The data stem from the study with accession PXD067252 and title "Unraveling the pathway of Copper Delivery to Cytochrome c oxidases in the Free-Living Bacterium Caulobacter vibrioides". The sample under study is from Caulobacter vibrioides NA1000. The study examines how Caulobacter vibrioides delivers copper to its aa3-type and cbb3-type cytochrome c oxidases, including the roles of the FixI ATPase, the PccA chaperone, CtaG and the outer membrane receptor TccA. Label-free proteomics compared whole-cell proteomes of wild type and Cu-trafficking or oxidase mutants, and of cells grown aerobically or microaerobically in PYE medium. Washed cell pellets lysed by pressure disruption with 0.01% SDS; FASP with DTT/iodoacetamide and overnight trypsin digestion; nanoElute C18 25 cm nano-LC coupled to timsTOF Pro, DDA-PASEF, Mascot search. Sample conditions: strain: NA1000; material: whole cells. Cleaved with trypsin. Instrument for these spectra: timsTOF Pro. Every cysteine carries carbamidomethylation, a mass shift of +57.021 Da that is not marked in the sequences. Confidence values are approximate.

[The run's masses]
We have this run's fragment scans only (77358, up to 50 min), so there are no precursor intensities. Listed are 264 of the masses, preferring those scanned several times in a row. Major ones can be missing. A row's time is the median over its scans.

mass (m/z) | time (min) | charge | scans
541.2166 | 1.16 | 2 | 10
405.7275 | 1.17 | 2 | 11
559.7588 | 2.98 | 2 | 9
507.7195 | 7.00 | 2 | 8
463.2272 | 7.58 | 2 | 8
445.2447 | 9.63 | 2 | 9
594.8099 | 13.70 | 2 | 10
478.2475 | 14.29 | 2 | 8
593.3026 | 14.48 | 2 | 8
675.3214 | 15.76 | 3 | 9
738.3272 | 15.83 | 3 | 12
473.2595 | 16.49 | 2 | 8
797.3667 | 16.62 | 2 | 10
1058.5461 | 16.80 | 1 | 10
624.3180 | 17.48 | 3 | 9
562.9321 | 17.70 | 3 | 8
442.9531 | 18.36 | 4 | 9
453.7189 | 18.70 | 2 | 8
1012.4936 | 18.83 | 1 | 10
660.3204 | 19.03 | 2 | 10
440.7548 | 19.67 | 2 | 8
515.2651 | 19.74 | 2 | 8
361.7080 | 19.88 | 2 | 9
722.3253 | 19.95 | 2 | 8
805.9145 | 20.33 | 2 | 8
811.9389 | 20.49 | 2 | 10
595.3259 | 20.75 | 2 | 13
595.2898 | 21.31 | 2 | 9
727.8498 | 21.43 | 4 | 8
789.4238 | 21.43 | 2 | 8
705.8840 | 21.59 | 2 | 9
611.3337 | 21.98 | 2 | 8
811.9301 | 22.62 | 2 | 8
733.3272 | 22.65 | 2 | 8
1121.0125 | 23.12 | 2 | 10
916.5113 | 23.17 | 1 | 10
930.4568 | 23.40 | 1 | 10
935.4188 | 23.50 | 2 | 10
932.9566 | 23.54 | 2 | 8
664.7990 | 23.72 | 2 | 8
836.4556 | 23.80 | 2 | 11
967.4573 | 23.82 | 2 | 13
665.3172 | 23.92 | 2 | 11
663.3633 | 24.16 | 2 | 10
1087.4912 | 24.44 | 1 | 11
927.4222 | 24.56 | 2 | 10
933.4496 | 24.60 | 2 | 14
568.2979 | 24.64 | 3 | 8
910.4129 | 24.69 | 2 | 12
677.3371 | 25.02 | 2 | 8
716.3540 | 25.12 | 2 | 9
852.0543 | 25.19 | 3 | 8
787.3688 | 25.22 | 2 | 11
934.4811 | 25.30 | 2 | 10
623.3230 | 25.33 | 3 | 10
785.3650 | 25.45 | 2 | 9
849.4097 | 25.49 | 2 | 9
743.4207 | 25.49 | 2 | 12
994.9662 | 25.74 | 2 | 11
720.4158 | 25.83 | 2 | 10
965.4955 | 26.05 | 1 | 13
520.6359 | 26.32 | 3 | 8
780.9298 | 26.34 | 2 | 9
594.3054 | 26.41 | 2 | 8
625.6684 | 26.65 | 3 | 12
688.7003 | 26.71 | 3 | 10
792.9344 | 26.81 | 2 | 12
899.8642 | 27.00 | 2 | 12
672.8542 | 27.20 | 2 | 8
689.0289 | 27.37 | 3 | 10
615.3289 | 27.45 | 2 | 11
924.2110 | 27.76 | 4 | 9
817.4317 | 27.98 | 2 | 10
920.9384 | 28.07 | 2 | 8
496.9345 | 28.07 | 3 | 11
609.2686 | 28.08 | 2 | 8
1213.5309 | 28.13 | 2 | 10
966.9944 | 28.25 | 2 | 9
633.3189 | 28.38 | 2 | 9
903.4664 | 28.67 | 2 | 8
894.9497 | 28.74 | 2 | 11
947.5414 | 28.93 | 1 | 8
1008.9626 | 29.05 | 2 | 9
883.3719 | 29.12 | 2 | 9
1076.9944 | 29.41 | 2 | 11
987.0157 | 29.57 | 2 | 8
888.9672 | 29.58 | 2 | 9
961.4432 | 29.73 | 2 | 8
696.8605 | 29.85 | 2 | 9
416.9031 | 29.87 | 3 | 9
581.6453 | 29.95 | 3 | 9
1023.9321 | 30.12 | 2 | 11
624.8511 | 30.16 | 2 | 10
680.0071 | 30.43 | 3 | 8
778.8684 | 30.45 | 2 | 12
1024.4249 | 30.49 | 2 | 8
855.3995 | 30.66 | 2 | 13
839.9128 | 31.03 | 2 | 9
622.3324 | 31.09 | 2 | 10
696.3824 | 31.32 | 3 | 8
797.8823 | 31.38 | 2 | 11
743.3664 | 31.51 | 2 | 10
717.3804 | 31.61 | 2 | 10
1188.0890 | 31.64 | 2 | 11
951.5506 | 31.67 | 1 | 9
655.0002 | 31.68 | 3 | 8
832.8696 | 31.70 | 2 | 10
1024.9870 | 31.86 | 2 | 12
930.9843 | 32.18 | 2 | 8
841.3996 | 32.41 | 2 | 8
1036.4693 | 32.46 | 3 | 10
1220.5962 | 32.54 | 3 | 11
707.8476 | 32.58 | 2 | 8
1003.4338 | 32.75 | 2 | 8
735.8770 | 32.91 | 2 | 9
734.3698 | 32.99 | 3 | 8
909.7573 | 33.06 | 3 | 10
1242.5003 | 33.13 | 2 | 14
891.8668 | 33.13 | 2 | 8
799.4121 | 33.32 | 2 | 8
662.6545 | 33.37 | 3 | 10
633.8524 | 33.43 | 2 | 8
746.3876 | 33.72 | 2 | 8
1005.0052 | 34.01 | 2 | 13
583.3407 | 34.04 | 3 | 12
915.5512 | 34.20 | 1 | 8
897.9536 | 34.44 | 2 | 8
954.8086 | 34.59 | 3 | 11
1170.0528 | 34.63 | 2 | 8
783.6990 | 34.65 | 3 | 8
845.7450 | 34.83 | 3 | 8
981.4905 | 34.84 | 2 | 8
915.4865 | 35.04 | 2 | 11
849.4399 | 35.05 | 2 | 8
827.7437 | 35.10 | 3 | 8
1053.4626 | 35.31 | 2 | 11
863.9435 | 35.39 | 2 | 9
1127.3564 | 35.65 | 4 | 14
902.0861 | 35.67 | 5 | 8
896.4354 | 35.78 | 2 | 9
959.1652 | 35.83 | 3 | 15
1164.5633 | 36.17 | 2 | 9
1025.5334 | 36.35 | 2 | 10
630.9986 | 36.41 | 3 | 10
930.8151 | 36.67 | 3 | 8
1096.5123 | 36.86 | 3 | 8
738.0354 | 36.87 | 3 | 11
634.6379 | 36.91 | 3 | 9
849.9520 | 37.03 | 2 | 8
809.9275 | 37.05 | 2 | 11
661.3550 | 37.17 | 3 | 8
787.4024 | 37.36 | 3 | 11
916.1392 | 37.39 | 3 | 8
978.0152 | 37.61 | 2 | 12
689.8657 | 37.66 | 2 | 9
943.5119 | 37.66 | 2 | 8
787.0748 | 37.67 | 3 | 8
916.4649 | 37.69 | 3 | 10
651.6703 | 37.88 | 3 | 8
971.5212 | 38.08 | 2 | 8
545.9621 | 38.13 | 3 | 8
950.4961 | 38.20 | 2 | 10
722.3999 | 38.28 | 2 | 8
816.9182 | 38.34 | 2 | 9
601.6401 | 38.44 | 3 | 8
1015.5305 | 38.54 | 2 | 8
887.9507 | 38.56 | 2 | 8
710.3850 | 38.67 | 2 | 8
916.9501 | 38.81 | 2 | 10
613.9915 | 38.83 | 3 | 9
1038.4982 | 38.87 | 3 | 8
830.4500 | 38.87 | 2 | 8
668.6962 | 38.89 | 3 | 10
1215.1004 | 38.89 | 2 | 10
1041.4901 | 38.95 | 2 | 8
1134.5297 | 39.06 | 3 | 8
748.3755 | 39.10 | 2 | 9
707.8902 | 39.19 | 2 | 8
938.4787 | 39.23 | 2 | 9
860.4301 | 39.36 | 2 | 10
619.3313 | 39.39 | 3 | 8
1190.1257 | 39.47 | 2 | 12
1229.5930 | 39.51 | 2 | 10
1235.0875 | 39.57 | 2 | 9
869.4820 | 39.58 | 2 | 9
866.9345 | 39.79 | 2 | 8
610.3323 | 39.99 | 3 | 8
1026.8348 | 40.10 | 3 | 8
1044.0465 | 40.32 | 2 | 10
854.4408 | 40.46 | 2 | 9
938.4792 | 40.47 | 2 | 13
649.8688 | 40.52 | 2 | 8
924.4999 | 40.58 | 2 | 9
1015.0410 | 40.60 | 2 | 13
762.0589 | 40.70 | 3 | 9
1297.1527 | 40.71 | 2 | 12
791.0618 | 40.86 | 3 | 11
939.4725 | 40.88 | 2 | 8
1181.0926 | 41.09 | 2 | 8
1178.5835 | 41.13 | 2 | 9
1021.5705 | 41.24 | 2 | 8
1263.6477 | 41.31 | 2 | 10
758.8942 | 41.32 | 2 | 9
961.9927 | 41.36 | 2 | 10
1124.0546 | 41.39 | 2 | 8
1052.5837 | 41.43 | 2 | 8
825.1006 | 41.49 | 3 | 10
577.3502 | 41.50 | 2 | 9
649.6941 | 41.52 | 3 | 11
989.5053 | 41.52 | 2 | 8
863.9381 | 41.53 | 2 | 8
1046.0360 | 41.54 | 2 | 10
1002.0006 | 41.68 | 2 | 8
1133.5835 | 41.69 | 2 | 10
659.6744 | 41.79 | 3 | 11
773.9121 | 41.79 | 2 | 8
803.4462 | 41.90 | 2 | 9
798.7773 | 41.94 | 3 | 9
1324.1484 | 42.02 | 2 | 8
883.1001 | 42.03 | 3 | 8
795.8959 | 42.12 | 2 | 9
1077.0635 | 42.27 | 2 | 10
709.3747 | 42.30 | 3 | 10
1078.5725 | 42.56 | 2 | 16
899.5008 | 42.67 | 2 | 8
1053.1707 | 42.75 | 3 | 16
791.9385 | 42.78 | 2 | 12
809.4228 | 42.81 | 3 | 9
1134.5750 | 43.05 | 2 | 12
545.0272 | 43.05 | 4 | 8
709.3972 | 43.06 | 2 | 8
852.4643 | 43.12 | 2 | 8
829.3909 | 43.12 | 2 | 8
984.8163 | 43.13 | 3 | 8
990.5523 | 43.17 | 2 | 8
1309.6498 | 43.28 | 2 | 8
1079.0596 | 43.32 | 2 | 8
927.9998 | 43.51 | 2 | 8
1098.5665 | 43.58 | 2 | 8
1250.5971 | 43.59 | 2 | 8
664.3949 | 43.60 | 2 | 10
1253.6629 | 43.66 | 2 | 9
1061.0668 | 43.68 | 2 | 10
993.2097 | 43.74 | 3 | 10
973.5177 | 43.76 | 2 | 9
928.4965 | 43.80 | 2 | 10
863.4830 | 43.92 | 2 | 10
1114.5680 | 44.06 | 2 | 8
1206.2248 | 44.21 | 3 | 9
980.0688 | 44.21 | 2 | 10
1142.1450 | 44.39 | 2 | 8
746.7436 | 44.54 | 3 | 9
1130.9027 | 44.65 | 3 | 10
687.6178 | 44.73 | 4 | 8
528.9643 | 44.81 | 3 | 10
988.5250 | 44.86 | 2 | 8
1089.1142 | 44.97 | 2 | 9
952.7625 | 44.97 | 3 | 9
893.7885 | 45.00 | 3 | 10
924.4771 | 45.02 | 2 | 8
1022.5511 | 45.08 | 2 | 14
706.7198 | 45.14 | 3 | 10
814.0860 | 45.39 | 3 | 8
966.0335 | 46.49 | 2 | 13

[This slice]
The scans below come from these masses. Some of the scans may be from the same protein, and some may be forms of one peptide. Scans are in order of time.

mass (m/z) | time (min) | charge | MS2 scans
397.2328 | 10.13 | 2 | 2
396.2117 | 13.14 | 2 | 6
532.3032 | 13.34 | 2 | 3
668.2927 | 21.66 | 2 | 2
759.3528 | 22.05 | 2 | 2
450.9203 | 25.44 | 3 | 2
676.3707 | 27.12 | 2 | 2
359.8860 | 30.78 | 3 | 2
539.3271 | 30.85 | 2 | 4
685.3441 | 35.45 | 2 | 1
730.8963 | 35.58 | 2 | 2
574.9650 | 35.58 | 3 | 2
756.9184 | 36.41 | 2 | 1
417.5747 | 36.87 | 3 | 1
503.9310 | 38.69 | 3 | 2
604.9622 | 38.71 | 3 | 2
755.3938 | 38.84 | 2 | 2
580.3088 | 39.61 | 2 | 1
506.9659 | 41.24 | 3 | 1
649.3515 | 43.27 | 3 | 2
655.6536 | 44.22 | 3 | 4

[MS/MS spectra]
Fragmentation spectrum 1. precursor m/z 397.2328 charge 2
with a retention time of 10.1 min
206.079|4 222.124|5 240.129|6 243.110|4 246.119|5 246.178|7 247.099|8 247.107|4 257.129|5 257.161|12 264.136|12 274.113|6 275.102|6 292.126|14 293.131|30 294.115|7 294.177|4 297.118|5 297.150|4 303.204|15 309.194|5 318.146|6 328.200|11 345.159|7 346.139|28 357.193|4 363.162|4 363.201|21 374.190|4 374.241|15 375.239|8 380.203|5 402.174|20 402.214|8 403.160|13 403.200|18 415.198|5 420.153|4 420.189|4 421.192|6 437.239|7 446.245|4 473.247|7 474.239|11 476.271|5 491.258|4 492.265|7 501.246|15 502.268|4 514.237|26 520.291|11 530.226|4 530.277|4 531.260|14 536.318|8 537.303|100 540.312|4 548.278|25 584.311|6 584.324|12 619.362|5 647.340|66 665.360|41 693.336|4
Putative peptide: KQYAGVK (confident)
Protein: 2-oxoglutarate-dependent ethylene/succinate-forming enzyme (CCNA_00200, A0A0H3C4P2)
Explained peaks: y2 (246.178) | b2 (257.161) | QY-CO internal (264.136) | QY internal (292.126) | y3 (303.204) | y4 (374.241) | b3-H2O (402.214) | b3-NH3 (403.200) | QYAG internal (420.189) | b4-H2O (473.247) | b4-NH3 (474.239) | b4 (491.258) | b5-H2O (530.277) | b5-NH3 (531.260) | y5 (537.303) | b5 (548.278) | b6 (647.340) | y6 (665.360)

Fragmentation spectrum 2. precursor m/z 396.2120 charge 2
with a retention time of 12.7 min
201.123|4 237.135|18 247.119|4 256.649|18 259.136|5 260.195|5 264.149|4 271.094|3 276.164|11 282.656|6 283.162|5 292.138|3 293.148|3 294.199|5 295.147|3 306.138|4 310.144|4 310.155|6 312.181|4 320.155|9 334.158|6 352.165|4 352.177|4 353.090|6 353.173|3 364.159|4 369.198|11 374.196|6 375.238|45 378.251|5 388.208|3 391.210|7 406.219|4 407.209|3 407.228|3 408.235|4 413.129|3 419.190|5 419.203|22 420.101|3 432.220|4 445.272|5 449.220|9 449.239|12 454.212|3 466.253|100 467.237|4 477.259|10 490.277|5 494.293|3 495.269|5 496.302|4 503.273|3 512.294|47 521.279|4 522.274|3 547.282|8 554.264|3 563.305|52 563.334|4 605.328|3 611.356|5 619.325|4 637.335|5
Putative peptide: DLPPGHR (probable)
Protein: 2-oxoglutarate-dependent ethylene/succinate-forming enzyme (CCNA_00200, A0A0H3C4P2)
Explained peaks: a2 (201.123) | PGH internal (292.138) | y2-NH3 (295.147) | y2 (312.181) | y3-NH3 (352.177) | y3 (369.198) | y4-NH3 (449.220) | y4 (466.253) | y5 (563.305)

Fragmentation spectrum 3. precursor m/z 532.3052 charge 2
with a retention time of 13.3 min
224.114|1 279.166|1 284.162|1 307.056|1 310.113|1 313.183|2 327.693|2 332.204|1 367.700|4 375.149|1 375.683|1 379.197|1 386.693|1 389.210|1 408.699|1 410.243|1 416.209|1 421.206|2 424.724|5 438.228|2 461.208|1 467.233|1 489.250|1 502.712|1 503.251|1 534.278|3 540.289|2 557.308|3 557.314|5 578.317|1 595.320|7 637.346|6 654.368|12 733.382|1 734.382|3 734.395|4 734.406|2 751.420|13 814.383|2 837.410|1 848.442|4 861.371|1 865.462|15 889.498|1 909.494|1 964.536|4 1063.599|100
Putative peptide: VVNPPPERR (confident)
Protein: 2-oxoglutarate-dependent ethylene/succinate-forming enzyme (CCNA_00200, A0A0H3C4P2)
Explained peaks: y4^2 (279.166) | b3 (313.183) | y5^2 (327.693) | y6-NH3^2 (367.700) | b4 (410.243) | PPPE internal (421.206) | y7-NH3^2 (424.724) | y4-NH3 (540.289) | y4 (557.314) | y5-NH3 (637.346) | y5 (654.368) | b7 (733.382) | y6-NH3 (734.395) | y6 (751.420) | y7-NH3 (848.442) | y7 (865.462) | b8 (889.498) | y8 (964.536) | precursor (1063.599)

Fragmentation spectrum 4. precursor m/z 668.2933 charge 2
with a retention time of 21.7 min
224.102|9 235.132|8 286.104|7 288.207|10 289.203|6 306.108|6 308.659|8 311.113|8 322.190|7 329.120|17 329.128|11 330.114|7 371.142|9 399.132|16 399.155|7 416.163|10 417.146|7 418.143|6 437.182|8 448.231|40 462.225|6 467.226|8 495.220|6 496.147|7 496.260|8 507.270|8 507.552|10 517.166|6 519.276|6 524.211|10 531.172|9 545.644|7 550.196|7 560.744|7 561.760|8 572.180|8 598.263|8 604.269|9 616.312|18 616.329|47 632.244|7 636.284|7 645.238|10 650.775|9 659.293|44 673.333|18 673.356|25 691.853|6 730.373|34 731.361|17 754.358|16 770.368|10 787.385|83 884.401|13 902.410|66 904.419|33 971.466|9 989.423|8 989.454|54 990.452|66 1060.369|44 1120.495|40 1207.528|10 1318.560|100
Putative peptide: QSMSN[+0.9840]GGGPACLR (confident)
Protein: N-succinylarginine dihydrolase 1 (astB1, Q9AAL4)
Explained peaks: y2 (288.207) | b3-H2O (329.128) | b3-NH3 (330.114) | b4-H2O (416.163) | b4-NH3 (417.146) | y3 (448.231) | y10^2 (495.220) | y4 (519.276) | y11^2 (560.744) | y12^2 (604.269) | y5 (616.329) | b7-H2O (645.238) | precursor-H2O^2 (659.293) | y6 (673.356) | y7 (730.373) | y8-NH3 (770.368) | y8 (787.385) | y9 (902.410) | y10 (989.454) | y10 13C (990.452) | y11 (1120.495) | y12 (1207.528)

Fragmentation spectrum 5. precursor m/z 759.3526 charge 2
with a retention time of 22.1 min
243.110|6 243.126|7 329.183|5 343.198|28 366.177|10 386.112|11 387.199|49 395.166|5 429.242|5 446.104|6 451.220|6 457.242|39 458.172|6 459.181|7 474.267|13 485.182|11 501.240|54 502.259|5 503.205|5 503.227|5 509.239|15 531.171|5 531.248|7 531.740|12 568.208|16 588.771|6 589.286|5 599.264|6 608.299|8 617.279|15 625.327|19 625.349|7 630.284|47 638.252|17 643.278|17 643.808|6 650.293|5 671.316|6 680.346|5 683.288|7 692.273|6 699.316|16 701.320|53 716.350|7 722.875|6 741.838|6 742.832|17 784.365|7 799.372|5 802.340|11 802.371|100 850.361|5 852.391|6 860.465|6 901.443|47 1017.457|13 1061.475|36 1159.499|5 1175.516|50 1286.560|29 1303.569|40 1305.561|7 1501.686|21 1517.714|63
Putative peptide: TLQNCVTAENPDR (confident)
Protein: 2-oxoglutarate-dependent ethylene/succinate-forming enzyme (CCNA_00200, A0A0H3C4P2)
Explained peaks: QN internal (243.110) | b3 (343.198) | y3 (387.199) | y8^2 (451.220) | b4 (457.242) | y4 (501.240) | y9^2 (531.248) | b5-H2O (599.264) | b5 (617.279) | y5 (630.284) | y11-H2O^2 (643.278) | b6-NH3 (699.316) | y6 (701.320) | b6 (716.350) | y7-H2O (784.365) | b7-H2O (799.372) | y7 (802.371) | y8 (901.443) | b9 (1017.457) | y9 (1061.475) | y10 (1175.516) | y11-NH3 (1286.560) | y11 (1303.569) | precursor (1517.714)

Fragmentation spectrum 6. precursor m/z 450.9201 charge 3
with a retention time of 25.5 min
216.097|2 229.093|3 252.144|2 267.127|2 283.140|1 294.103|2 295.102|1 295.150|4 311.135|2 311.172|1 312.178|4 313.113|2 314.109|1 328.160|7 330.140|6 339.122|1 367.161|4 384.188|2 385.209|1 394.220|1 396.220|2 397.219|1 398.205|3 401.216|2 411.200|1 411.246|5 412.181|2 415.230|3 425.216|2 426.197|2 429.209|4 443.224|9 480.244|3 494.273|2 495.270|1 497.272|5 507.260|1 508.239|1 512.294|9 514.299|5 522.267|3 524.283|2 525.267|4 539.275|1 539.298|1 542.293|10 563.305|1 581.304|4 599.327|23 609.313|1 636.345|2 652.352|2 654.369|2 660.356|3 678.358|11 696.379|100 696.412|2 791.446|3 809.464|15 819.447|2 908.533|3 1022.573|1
Putative peptide: LTNNVLPSTVHR (confident)
Protein: 2-oxoglutarate-dependent ethylene/succinate-forming enzyme (CCNA_00200, A0A0H3C4P2)
Explained peaks: TN internal (216.097) | NN internal (229.093) | y2-NH3 (295.150) | b3-H2O (311.172) | y2 (312.178) | NNV internal (328.160) | TNN internal (330.140) | PSTV internal (385.209) | y3-NH3 (394.220) | y3 (411.246) | a4 (415.230) | b4-H2O (425.216) | b4-NH3 (426.197) | TNNV internal (429.209) | b4 (443.224) | y4-NH3 (495.270) | y4 (512.294) | a5 (514.299) | PSTVH internal (522.267) | b5-H2O (524.283) | b5-NH3 (525.267) | b5 (542.293) | y5 (599.327) | y6 (696.379) | y7-H2O (791.446) | y7 (809.464) | y8 (908.533) | y9 (1022.573)

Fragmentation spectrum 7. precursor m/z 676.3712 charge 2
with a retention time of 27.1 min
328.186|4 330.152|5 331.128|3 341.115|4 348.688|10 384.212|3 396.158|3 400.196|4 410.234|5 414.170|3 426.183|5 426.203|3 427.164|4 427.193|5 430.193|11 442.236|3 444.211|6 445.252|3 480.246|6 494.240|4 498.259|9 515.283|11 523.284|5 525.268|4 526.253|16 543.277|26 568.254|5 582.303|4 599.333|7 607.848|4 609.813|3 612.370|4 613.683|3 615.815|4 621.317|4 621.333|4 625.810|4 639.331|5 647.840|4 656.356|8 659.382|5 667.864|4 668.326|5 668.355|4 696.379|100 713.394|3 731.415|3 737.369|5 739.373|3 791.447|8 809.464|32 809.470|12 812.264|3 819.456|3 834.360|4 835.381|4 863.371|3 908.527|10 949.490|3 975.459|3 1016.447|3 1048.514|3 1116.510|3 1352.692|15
Putative peptide: LTN[+0.9840]NVLPSTVHR (possible); alternatively LTNN[+0.9840]VLPSTVHR (unlikely)
The fragments leave the site open.
Protein: 2-oxoglutarate-dependent ethylene/succinate-forming enzyme (CCNA_00200, A0A0H3C4P2), if the peptide is right
Explained peaks for the leading candidate: y6^2 (348.688) | b4-H2O (426.203) | TN[+0.9840]NV internal (430.193) | b4 (444.211) | a5 (515.283) | b5-H2O (525.268) | b5-NH3 (526.253) | b5 (543.277) | y5-NH3 (582.303) | y5 (599.333) | b6-NH3 (639.331) | b6 (656.356) | precursor-NH3^2 (667.864) | y6 (696.379) | y7-H2O (791.447) | y7 (809.464) | y8 (908.527)

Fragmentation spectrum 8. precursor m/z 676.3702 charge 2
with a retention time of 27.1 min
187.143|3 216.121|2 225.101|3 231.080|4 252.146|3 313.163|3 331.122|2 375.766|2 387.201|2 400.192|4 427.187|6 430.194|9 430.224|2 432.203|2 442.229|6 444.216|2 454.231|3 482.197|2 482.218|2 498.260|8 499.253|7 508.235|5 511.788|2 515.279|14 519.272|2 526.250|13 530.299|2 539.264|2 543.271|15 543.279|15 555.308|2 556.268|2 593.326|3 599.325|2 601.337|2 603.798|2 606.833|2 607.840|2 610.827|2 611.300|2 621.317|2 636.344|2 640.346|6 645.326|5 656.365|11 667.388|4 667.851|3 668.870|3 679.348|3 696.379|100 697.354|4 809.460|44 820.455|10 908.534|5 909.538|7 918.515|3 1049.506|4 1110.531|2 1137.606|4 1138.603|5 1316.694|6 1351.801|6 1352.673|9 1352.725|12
Relative to scan 6, this peptide measures about 0.99 Da heavier. Recurring here: scan 6's y5, y6, y7 and y8. Moved by the same mass: scan 6's b4 to 444.216, b5 to 543.279.
Putative peptide: LTN[+0.9840]NVLPSTVHR (likely)
Protein: 2-oxoglutarate-dependent ethylene/succinate-forming enzyme (CCNA_00200, A0A0H3C4P2), if the peptide is right
Explained peaks: a2 (187.143) | b4-NH3 (427.187) | TN[+0.9840]NV internal (430.194) | N[+0.9840]NVL internal (442.229) | b4 (444.216) | y9^2 (511.788) | b5-NH3 (526.250) | b5 (543.279) | y5 (599.325) | y11-H2O^2 (610.827) | b6 (656.365) | precursor-NH3^2 (667.851) | y6-NH3 (679.348) | y6 (696.379) | y7 (809.460) | y8 (908.534) | y10 (1137.606) | y10 13C (1138.603)

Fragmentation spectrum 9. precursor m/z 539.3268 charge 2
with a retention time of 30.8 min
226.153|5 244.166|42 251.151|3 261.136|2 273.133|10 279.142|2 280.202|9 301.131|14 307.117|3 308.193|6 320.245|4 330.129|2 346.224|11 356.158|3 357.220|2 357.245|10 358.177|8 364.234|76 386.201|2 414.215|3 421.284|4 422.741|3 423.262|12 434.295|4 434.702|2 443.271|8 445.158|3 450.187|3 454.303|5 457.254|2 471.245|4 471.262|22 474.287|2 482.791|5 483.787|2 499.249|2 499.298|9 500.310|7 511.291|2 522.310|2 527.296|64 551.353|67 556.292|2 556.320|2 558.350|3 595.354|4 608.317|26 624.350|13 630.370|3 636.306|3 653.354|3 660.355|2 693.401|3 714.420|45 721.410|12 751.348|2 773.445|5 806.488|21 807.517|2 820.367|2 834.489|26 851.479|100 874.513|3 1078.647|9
Putative peptide: LLHYPPIPK (confident)
Protein: 2-oxoglutarate-dependent ethylene/succinate-forming enzyme (CCNA_00200, A0A0H3C4P2)
Explained peaks: y2-H2O (226.153) | y2 (244.166) | LH internal (251.151) | HY-CO internal (273.133) | HY internal (301.131) | b3-H2O (346.224) | y3 (357.245) | YPP internal (358.177) | b3 (364.234) | LHY internal (414.215) | y4 (454.303) | YPPI internal (471.262) | y8^2 (482.791) | b4 (527.296) | y5 (551.353) | b5 (624.350) | y6 (714.420) | b6 (721.410) | a7 (806.488) | b7 (834.489) | y7 (851.479)

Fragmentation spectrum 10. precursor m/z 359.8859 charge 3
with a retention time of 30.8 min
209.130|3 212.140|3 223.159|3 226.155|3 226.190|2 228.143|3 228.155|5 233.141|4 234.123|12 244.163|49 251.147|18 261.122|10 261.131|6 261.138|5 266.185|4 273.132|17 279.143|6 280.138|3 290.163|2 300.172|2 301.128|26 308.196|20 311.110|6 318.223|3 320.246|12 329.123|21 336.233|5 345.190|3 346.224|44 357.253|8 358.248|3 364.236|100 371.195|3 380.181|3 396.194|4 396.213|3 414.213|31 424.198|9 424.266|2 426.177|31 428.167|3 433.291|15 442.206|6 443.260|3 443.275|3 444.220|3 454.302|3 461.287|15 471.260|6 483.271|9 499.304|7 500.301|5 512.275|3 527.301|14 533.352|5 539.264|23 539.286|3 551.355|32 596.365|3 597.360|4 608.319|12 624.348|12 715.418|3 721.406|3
Same neutral mass as scan 9, at another charge and at about the same time. Recurring here: that scan's b3, b4, b5, b6, y2, y3, y4 and y5.
Putative peptide: LLHYPPIPK (probable)
Protein: 2-oxoglutarate-dependent ethylene/succinate-forming enzyme (CCNA_00200, A0A0H3C4P2)
Explained peaks: y2-H2O (226.155) | y2 (244.163) | PPI internal (308.196) | a3 (336.233) | b3-H2O (346.224) | y3 (357.253) | b3 (364.236) | LHY internal (414.213) | y4 (454.302) | YPPI internal (471.260) | a4 (499.304) | b4 (527.301) | y5 (551.355) | b5 (624.348) | b6 (721.406)

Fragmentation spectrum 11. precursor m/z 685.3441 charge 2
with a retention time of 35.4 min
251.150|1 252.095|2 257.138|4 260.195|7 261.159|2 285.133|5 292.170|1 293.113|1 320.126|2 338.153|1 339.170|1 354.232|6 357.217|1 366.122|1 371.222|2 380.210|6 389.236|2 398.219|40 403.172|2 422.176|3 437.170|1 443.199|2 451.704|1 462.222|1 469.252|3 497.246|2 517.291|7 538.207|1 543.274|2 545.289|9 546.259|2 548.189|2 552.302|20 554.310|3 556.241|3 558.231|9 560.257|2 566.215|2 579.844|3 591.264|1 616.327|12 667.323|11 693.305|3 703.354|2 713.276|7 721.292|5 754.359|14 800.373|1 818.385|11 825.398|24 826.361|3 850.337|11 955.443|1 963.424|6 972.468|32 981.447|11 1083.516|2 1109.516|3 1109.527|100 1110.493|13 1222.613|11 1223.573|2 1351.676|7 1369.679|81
Putative peptide: FLHFASDYEIK (confident)
Protein: 2-oxoglutarate-dependent ethylene/succinate-forming enzyme (CCNA_00200, A0A0H3C4P2)
Explained peaks: LH internal (251.150) | HF-CO internal (257.138) | y2 (260.195) | b2 (261.159) | HF internal (285.133) | YE internal (293.113) | b3-H2O (380.210) | y3 (389.236) | b3 (398.219) | ASDY internal (437.170) | LHFA internal (469.252) | a4 (517.291) | b4 (545.289) | y9-H2O^2 (546.259) | y4 (552.302) | b5 (616.327) | y5 (667.323) | b6 (703.354) | y6 (754.359) | b7-H2O (800.373) | b7 (818.385) | y7 (825.398) | y8-NH3 (955.443) | b8-H2O (963.424) | y8 (972.468) | b8 (981.447) | y9 (1109.527) | b9 (1110.493) | y10 (1222.613) | b10 (1223.573) | precursor (1369.679)

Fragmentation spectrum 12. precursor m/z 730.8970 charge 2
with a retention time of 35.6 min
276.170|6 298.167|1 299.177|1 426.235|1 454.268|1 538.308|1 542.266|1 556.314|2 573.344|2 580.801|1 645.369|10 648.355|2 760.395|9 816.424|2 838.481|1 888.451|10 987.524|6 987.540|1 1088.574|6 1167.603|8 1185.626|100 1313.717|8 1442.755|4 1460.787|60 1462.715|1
Putative peptide: FKPTVQDGNSVLR (confident)
Protein: 2-oxoglutarate-dependent ethylene/succinate-forming enzyme (CCNA_00200, A0A0H3C4P2)
Explained peaks: b2 (276.170) | PTVQ internal (426.235) | b5-NH3 (556.314) | b5 (573.344) | y6 (645.369) | y12-H2O^2 (648.355) | y7 (760.395) | b7 (816.424) | y8 (888.451) | y9 (987.524) | y10 (1088.574) | y11-H2O (1167.603) | y11 (1185.626) | y12 (1313.717) | precursor (1460.787)

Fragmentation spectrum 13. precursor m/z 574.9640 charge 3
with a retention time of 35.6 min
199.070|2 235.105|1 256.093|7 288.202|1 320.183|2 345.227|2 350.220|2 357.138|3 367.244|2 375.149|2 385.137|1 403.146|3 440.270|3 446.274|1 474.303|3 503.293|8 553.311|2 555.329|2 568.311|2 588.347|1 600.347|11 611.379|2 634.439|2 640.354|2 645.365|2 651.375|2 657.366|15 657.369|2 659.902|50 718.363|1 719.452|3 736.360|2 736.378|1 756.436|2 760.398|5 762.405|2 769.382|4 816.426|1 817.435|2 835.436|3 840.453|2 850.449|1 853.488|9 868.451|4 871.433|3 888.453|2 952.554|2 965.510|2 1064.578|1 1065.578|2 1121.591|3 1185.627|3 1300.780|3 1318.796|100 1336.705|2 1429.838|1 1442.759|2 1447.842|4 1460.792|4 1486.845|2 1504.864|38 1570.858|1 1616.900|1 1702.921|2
Compared with scan 12, the neutral mass is about 262.09 Da heavier. Recurring here: scan 12's y6, y7, y8 and y11. Shifted by that mass: scan 12's b5 to 835.436 (b7 here).
Putative peptide: DFFKPTVQDGNSVLR (probable)
Protein: 2-oxoglutarate-dependent ethylene/succinate-forming enzyme (CCNA_00200, A0A0H3C4P2)
Explained peaks: a2 (235.105) | y2 (288.202) | y4 (474.303) | y5 (588.347) | y6 (645.365) | y12^2 (657.366) | b6-H2O (718.363) | b6 (736.360) | y7 (760.398) | b7-H2O (817.435) | b7 (835.436) | y8-NH3 (871.433) | y8 (888.453) | y11 (1185.627) | y13-H2O (1442.759) | y13 (1460.792)
Probably mixed in: DTGEPIRVPVGPGTLGR (3+, m/z 574.32): y3 (345.227) | b4 (403.146) | y4 (446.274) | y5 (503.293) | y6 (600.347) | y7 (657.369) | y8 (756.436) | b7 (769.382) | y9 (853.488) | b8 (868.451) | y10 (952.554) | b9 (965.510) | b10 (1064.578) | b11 (1121.591) | y13 (1318.796) | y14 (1447.842) | y15 (1504.864)

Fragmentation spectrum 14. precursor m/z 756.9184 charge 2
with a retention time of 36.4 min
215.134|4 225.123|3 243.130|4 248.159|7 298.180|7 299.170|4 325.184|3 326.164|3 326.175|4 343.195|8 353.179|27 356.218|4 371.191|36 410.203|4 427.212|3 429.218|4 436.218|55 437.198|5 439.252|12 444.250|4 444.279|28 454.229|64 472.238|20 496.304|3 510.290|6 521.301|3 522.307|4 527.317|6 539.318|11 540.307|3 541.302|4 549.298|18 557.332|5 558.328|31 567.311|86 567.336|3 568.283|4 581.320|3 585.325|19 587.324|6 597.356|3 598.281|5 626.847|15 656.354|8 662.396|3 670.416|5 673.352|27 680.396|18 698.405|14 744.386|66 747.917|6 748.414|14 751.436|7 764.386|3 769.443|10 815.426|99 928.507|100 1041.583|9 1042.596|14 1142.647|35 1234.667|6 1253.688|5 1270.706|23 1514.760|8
Putative peptide: EIQTILAADNPVTK (confident)
Protein: N-succinylarginine dihydrolase 1 (astB1, Q9AAL4)
Explained peaks: b2-H2O (225.123) | b2 (243.130) | y2 (248.159) | a3 (343.195) | b3-H2O (353.179) | b3 (371.191) | y4 (444.279) | b4-H2O (454.229) | b4 (472.238) | y10^2 (521.301) | y5-H2O (540.307) | y5-NH3 (541.302) | y5 (558.328) | b5-H2O (567.311) | b5 (585.325) | y12-H2O^2 (626.847) | y6 (673.352) | b6-H2O (680.396) | b6 (698.405) | y7 (744.386) | precursor-H2O^2 (747.917) | precursor-NH3^2 (748.414) | b7-H2O (751.436) | b7 (769.443) | y8 (815.426) | y9 (928.507) | y10 (1041.583) | y11 (1142.647) | y12-NH3 (1253.688) | y12 (1270.706)

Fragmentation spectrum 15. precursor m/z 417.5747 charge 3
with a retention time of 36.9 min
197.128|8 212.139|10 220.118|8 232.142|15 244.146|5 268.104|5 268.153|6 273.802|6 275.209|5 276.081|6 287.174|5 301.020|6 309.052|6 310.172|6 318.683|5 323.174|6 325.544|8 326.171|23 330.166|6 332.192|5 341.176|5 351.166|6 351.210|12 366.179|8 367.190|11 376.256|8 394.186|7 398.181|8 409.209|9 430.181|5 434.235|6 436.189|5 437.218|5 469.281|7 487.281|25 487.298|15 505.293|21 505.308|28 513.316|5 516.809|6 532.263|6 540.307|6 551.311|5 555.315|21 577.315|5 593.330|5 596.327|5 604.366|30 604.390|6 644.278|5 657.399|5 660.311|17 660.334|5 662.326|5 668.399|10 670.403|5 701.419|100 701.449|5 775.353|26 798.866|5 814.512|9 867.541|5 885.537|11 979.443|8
Putative peptide: AFFALPVETKK (confident)
Protein: 2-oxoglutarate-dependent ethylene/succinate-forming enzyme (CCNA_00200, A0A0H3C4P2)
Explained peaks: y4-H2O^2 (244.146) | y2 (275.209) | PVE internal (326.171) | VET internal (330.166) | y6^2 (351.210) | b3 (366.179) | y3 (376.256) | b4 (437.218) | y4-H2O (487.281) | y4 (505.293) | y9^2 (516.809) | PVETK internal (555.315) | y5 (604.366) | y6 (701.419) | y7 (814.512) | y8-H2O (867.541) | y8 (885.537)

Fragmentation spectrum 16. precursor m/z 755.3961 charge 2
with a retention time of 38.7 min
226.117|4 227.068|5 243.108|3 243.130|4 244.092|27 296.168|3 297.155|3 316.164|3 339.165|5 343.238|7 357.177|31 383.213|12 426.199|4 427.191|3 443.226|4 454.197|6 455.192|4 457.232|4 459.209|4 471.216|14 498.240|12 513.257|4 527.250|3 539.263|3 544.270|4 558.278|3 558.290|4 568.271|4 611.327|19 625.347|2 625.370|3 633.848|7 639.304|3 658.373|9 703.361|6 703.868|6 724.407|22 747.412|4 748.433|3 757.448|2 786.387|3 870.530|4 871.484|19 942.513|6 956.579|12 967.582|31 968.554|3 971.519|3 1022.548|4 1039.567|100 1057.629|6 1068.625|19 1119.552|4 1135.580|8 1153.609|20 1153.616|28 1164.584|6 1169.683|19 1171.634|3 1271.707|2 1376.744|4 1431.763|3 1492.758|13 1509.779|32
Putative peptide: DQINPAFLLDHAR (confident)
Protein: N-succinylarginine dihydrolase 1 (astB1, Q9AAL4)
Explained peaks: b2-NH3 (227.068) | b2 (244.092) | PAF internal (316.164) | b3-H2O (339.165) | b3 (357.177) | y3 (383.213) | b4-NH3 (454.197) | b4 (471.216) | y4 (498.240) | b5 (568.271) | y5 (611.327) | y11^2 (633.848) | b6 (639.304) | y6 (724.407) | y7 (871.484) | y8 (942.513) | y9-NH3 (1022.548) | y9 (1039.567) | y10 (1153.609) | y12-H2O (1376.744) | precursor (1509.779)
Probably mixed in: ANGVTTPLVSIDPVK (2+, m/z 755.93): b3 (243.108) | b5 (443.226) | b6 (544.270) | y6 (658.373) | y7 (757.448) | y8 (870.530) | y9 (967.582) | y10 (1068.625)

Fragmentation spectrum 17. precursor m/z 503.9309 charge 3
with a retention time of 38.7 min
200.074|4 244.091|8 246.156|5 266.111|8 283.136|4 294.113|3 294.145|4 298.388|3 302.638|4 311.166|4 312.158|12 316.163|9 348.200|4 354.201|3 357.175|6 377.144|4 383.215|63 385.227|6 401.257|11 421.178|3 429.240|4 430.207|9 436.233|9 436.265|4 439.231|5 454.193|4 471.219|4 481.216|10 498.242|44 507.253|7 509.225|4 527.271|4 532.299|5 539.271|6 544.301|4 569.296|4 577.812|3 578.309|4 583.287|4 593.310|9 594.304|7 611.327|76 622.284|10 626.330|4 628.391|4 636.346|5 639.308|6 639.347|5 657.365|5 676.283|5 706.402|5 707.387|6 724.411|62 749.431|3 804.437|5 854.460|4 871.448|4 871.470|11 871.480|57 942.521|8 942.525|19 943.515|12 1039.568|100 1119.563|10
The same neutral mass as scan 16, at another charge and at about the same time. Recurring here: that scan's b6, y3, y4, y5, y6, y7, y8 and y9.
Putative peptide: DQINPAFLLDHAR (confident)
Protein: N-succinylarginine dihydrolase 1 (astB1, Q9AAL4)
Explained peaks: b2 (244.091) | y2 (246.156) | PAF internal (316.163) | b3 (357.175) | y3 (383.215) | NPAF internal (430.207) | b4-NH3 (454.193) | b4 (471.219) | y4-NH3 (481.216) | y4 (498.242) | y5-H2O (593.310) | y5-NH3 (594.304) | y5 (611.327) | b6-NH3 (622.284) | b6 (639.308) | y6-H2O (706.402) | y6-NH3 (707.387) | y6 (724.411) | y7-NH3 (854.460) | y7 (871.480) | y8 (942.521) | y9 (1039.568)

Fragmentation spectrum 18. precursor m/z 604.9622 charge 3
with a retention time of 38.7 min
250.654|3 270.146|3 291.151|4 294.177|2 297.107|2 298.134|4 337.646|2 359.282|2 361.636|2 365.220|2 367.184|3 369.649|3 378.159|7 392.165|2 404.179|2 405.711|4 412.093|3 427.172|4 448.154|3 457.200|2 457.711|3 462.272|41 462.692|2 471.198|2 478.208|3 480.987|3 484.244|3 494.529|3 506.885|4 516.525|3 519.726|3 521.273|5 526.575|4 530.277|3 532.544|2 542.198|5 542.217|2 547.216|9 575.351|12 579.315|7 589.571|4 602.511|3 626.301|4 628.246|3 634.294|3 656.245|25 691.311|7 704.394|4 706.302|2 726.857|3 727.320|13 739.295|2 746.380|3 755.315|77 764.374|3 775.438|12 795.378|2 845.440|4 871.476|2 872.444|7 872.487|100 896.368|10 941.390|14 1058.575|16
Putative peptide: AHM[+15.9949]ADNVWPAEIPAFK (confident)
Protein: 2-oxoglutarate-dependent ethylene/succinate-forming enzyme (CCNA_00200, A0A0H3C4P2)
Explained peaks: y2 (294.177) | y3 (365.220) | b7-NH3^2 (369.649) | b7^2 (378.159) | b4 (427.172) | y4 (462.272) | b8-NH3^2 (462.692) | b8^2 (471.198) | b9^2 (519.726) | y9-NH3^2 (521.273) | b5 (542.198) | y5 (575.351) | y10^2 (579.315) | a6 (628.246) | b6 (656.245) | b7-CH4SO (691.311) | y6 (704.394) | a7 (727.320) | b7 (755.315) | y7 (775.438) | y8 (872.487) | b8 (941.390) | y9 (1058.575)

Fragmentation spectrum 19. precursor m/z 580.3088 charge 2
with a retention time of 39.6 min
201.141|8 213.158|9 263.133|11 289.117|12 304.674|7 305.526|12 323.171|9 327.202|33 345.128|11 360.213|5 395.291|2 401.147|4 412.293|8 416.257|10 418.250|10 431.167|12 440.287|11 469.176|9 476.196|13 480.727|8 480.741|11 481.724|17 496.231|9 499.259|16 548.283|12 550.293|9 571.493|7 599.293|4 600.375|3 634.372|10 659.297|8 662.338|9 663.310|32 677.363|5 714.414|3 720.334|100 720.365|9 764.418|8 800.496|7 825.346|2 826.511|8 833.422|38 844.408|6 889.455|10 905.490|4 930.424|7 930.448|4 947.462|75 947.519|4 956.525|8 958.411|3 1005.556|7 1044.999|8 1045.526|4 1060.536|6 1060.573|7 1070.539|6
Putative peptide: VINIGDMLER (confident)
Protein: 2-oxoglutarate-dependent ethylene/succinate-forming enzyme (CCNA_00200, A0A0H3C4P2)
Explained peaks: b2 (213.158) | b3 (327.202) | a4 (412.293) | b4 (440.287) | y4 (548.283) | y5 (663.310) | y6 (720.334) | y7 (833.422) | y8-NH3 (930.424) | y8 (947.462) | y9 (1060.536)

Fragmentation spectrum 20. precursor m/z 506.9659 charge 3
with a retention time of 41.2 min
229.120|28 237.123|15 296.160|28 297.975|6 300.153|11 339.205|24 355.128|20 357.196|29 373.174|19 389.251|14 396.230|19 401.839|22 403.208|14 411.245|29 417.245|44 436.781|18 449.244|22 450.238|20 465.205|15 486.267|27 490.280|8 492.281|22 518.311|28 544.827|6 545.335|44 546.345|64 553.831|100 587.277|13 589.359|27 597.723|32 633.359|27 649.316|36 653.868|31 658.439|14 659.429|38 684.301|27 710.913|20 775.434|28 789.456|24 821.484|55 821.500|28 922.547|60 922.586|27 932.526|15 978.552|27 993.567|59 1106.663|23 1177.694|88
Putative peptide: VLEAIATYLKLER (confident)
Protein: 2-oxoglutarate-dependent ethylene/succinate-forming enzyme (CCNA_00200, A0A0H3C4P2)
Explained peaks: y6^2 (411.245) | y3 (417.245) | y9-H2O^2 (544.827) | y4 (545.335) | y9^2 (553.831) | y10^2 (589.359) | y11^2 (653.868) | y6 (821.484) | y7 (922.547) | y8 (993.567) | y9 (1106.663) | y10 (1177.694)

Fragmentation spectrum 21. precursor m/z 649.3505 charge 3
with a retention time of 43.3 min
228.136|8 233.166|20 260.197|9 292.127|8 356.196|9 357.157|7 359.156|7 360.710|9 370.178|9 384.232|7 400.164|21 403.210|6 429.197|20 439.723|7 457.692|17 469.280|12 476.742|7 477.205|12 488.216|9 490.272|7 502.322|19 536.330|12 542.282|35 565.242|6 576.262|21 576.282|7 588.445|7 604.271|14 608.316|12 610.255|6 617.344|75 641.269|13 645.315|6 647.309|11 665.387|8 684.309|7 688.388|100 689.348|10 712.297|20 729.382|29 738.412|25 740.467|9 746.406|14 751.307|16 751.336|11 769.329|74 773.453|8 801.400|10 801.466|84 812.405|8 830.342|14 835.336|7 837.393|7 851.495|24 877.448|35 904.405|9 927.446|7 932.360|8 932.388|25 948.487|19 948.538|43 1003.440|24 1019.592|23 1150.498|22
Putative peptide: LAGVQPTALFAMQSAEAIK (probable)
Protein: N-succinylarginine dihydrolase 1 (astB1, Q9AAL4)
Explained peaks: y2 (260.197) | b5 (469.280) | y7-NH3 (729.382) | b8 (738.412) | y7 (746.406) | b9 (851.495) | y8 (877.448) | y9 (948.487)

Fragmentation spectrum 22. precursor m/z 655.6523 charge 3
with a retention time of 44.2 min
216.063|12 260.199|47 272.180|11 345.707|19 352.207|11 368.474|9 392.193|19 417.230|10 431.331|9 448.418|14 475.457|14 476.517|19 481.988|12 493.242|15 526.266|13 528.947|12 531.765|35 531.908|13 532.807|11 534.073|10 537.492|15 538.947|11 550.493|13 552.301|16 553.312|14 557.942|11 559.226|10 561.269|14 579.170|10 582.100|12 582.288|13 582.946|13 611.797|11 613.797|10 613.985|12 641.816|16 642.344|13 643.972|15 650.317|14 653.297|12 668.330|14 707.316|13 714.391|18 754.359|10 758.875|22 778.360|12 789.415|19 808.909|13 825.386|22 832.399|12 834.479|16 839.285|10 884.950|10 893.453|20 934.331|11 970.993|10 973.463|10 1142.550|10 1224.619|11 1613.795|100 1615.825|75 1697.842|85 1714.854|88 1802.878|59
Relative to scan 11, this peptide measures about 595.26 Da heavier. The peaks in common include that scan's y2, y4, y6 and y7.
Putative peptide: YSTPFFLHFASDYEIK (confident)
Protein: 2-oxoglutarate-dependent ethylene/succinate-forming enzyme (CCNA_00200, A0A0H3C4P2)
Explained peaks: y2 (260.199) | PFF internal (392.193) | TPFF internal (493.242) | y4 (552.301) | y10^2 (611.797) | b12^2 (707.316) | y6 (754.359) | y12^2 (758.875) | y7 (825.386) | y13 (1613.795) | y14-NH3 (1697.842) | y14 (1714.854)

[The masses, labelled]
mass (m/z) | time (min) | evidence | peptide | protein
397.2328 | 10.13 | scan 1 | KQYAGVK | 2-oxoglutarate-dependent ethylene/succinate-forming enzyme (A0A0H3C4P2)
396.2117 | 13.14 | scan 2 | DLPPGHR | 2-oxoglutarate-dependent ethylene/succinate-forming enzyme (A0A0H3C4P2)
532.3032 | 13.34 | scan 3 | VVNPPPERR | 2-oxoglutarate-dependent ethylene/succinate-forming enzyme (A0A0H3C4P2)
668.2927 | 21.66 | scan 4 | QSMSN[+0.9840]GGGPACLR | astB1
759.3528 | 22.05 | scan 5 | TLQNCVTAENPDR | 2-oxoglutarate-dependent ethylene/succinate-forming enzyme (A0A0H3C4P2)
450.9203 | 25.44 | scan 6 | LTNNVLPSTVHR | 2-oxoglutarate-dependent ethylene/succinate-forming enzyme (A0A0H3C4P2)
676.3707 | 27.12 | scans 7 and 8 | LTN[+0.9840]NVLPSTVHR (uncertain) | 2-oxoglutarate-dependent ethylene/succinate-forming enzyme (A0A0H3C4P2), if the peptide is right
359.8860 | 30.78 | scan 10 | LLHYPPIPK | 2-oxoglutarate-dependent ethylene/succinate-forming enzyme (A0A0H3C4P2)
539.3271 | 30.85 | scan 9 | LLHYPPIPK | 2-oxoglutarate-dependent ethylene/succinate-forming enzyme (A0A0H3C4P2)
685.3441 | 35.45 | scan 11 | FLHFASDYEIK | 2-oxoglutarate-dependent ethylene/succinate-forming enzyme (A0A0H3C4P2)
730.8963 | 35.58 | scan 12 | FKPTVQDGNSVLR | 2-oxoglutarate-dependent ethylene/succinate-forming enzyme (A0A0H3C4P2)
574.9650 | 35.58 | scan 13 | DFFKPTVQDGNSVLR | 2-oxoglutarate-dependent ethylene/succinate-forming enzyme (A0A0H3C4P2)
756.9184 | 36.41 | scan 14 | EIQTILAADNPVTK | astB1
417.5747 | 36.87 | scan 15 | AFFALPVETKK | 2-oxoglutarate-dependent ethylene/succinate-forming enzyme (A0A0H3C4P2)
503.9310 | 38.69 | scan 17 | DQINPAFLLDHAR | astB1
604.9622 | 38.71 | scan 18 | AHM[+15.9949]ADNVWPAEIPAFK | 2-oxoglutarate-dependent ethylene/succinate-forming enzyme (A0A0H3C4P2)
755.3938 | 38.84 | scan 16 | DQINPAFLLDHAR | astB1
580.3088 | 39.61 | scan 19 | VINIGDMLER | 2-oxoglutarate-dependent ethylene/succinate-forming enzyme (A0A0H3C4P2)
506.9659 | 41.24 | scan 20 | VLEAIATYLKLER | 2-oxoglutarate-dependent ethylene/succinate-forming enzyme (A0A0H3C4P2)
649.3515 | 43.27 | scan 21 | LAGVQPTALFAMQSAEAIK | astB1
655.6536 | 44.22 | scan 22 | YSTPFFLHFASDYEIK | 2-oxoglutarate-dependent ethylene/succinate-forming enzyme (A0A0H3C4P2)

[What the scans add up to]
- Scans 1, 2, 3, 5, 6, 9, 10, 11, 12, 13, 15, 18, 19, 20 and 22: 14 peptides of 2-oxoglutarate-dependent ethylene/succinate-forming enzyme (CCNA_00200, A0A0H3C4P2). These scans cover residues 56-72, 103-109, 112-127, 144-180, 227-257 and 262-290 of its 311 residues. Scans 7 and 8 may belong here too.
- Scans 4, 14, 16, 17 and 21: 4 peptides of N-succinylarginine dihydrolase 1 (astB1, Q9AAL4). These scans cover residues 217-235, 324-337, 345-357 and 368-380 of its 426 residues.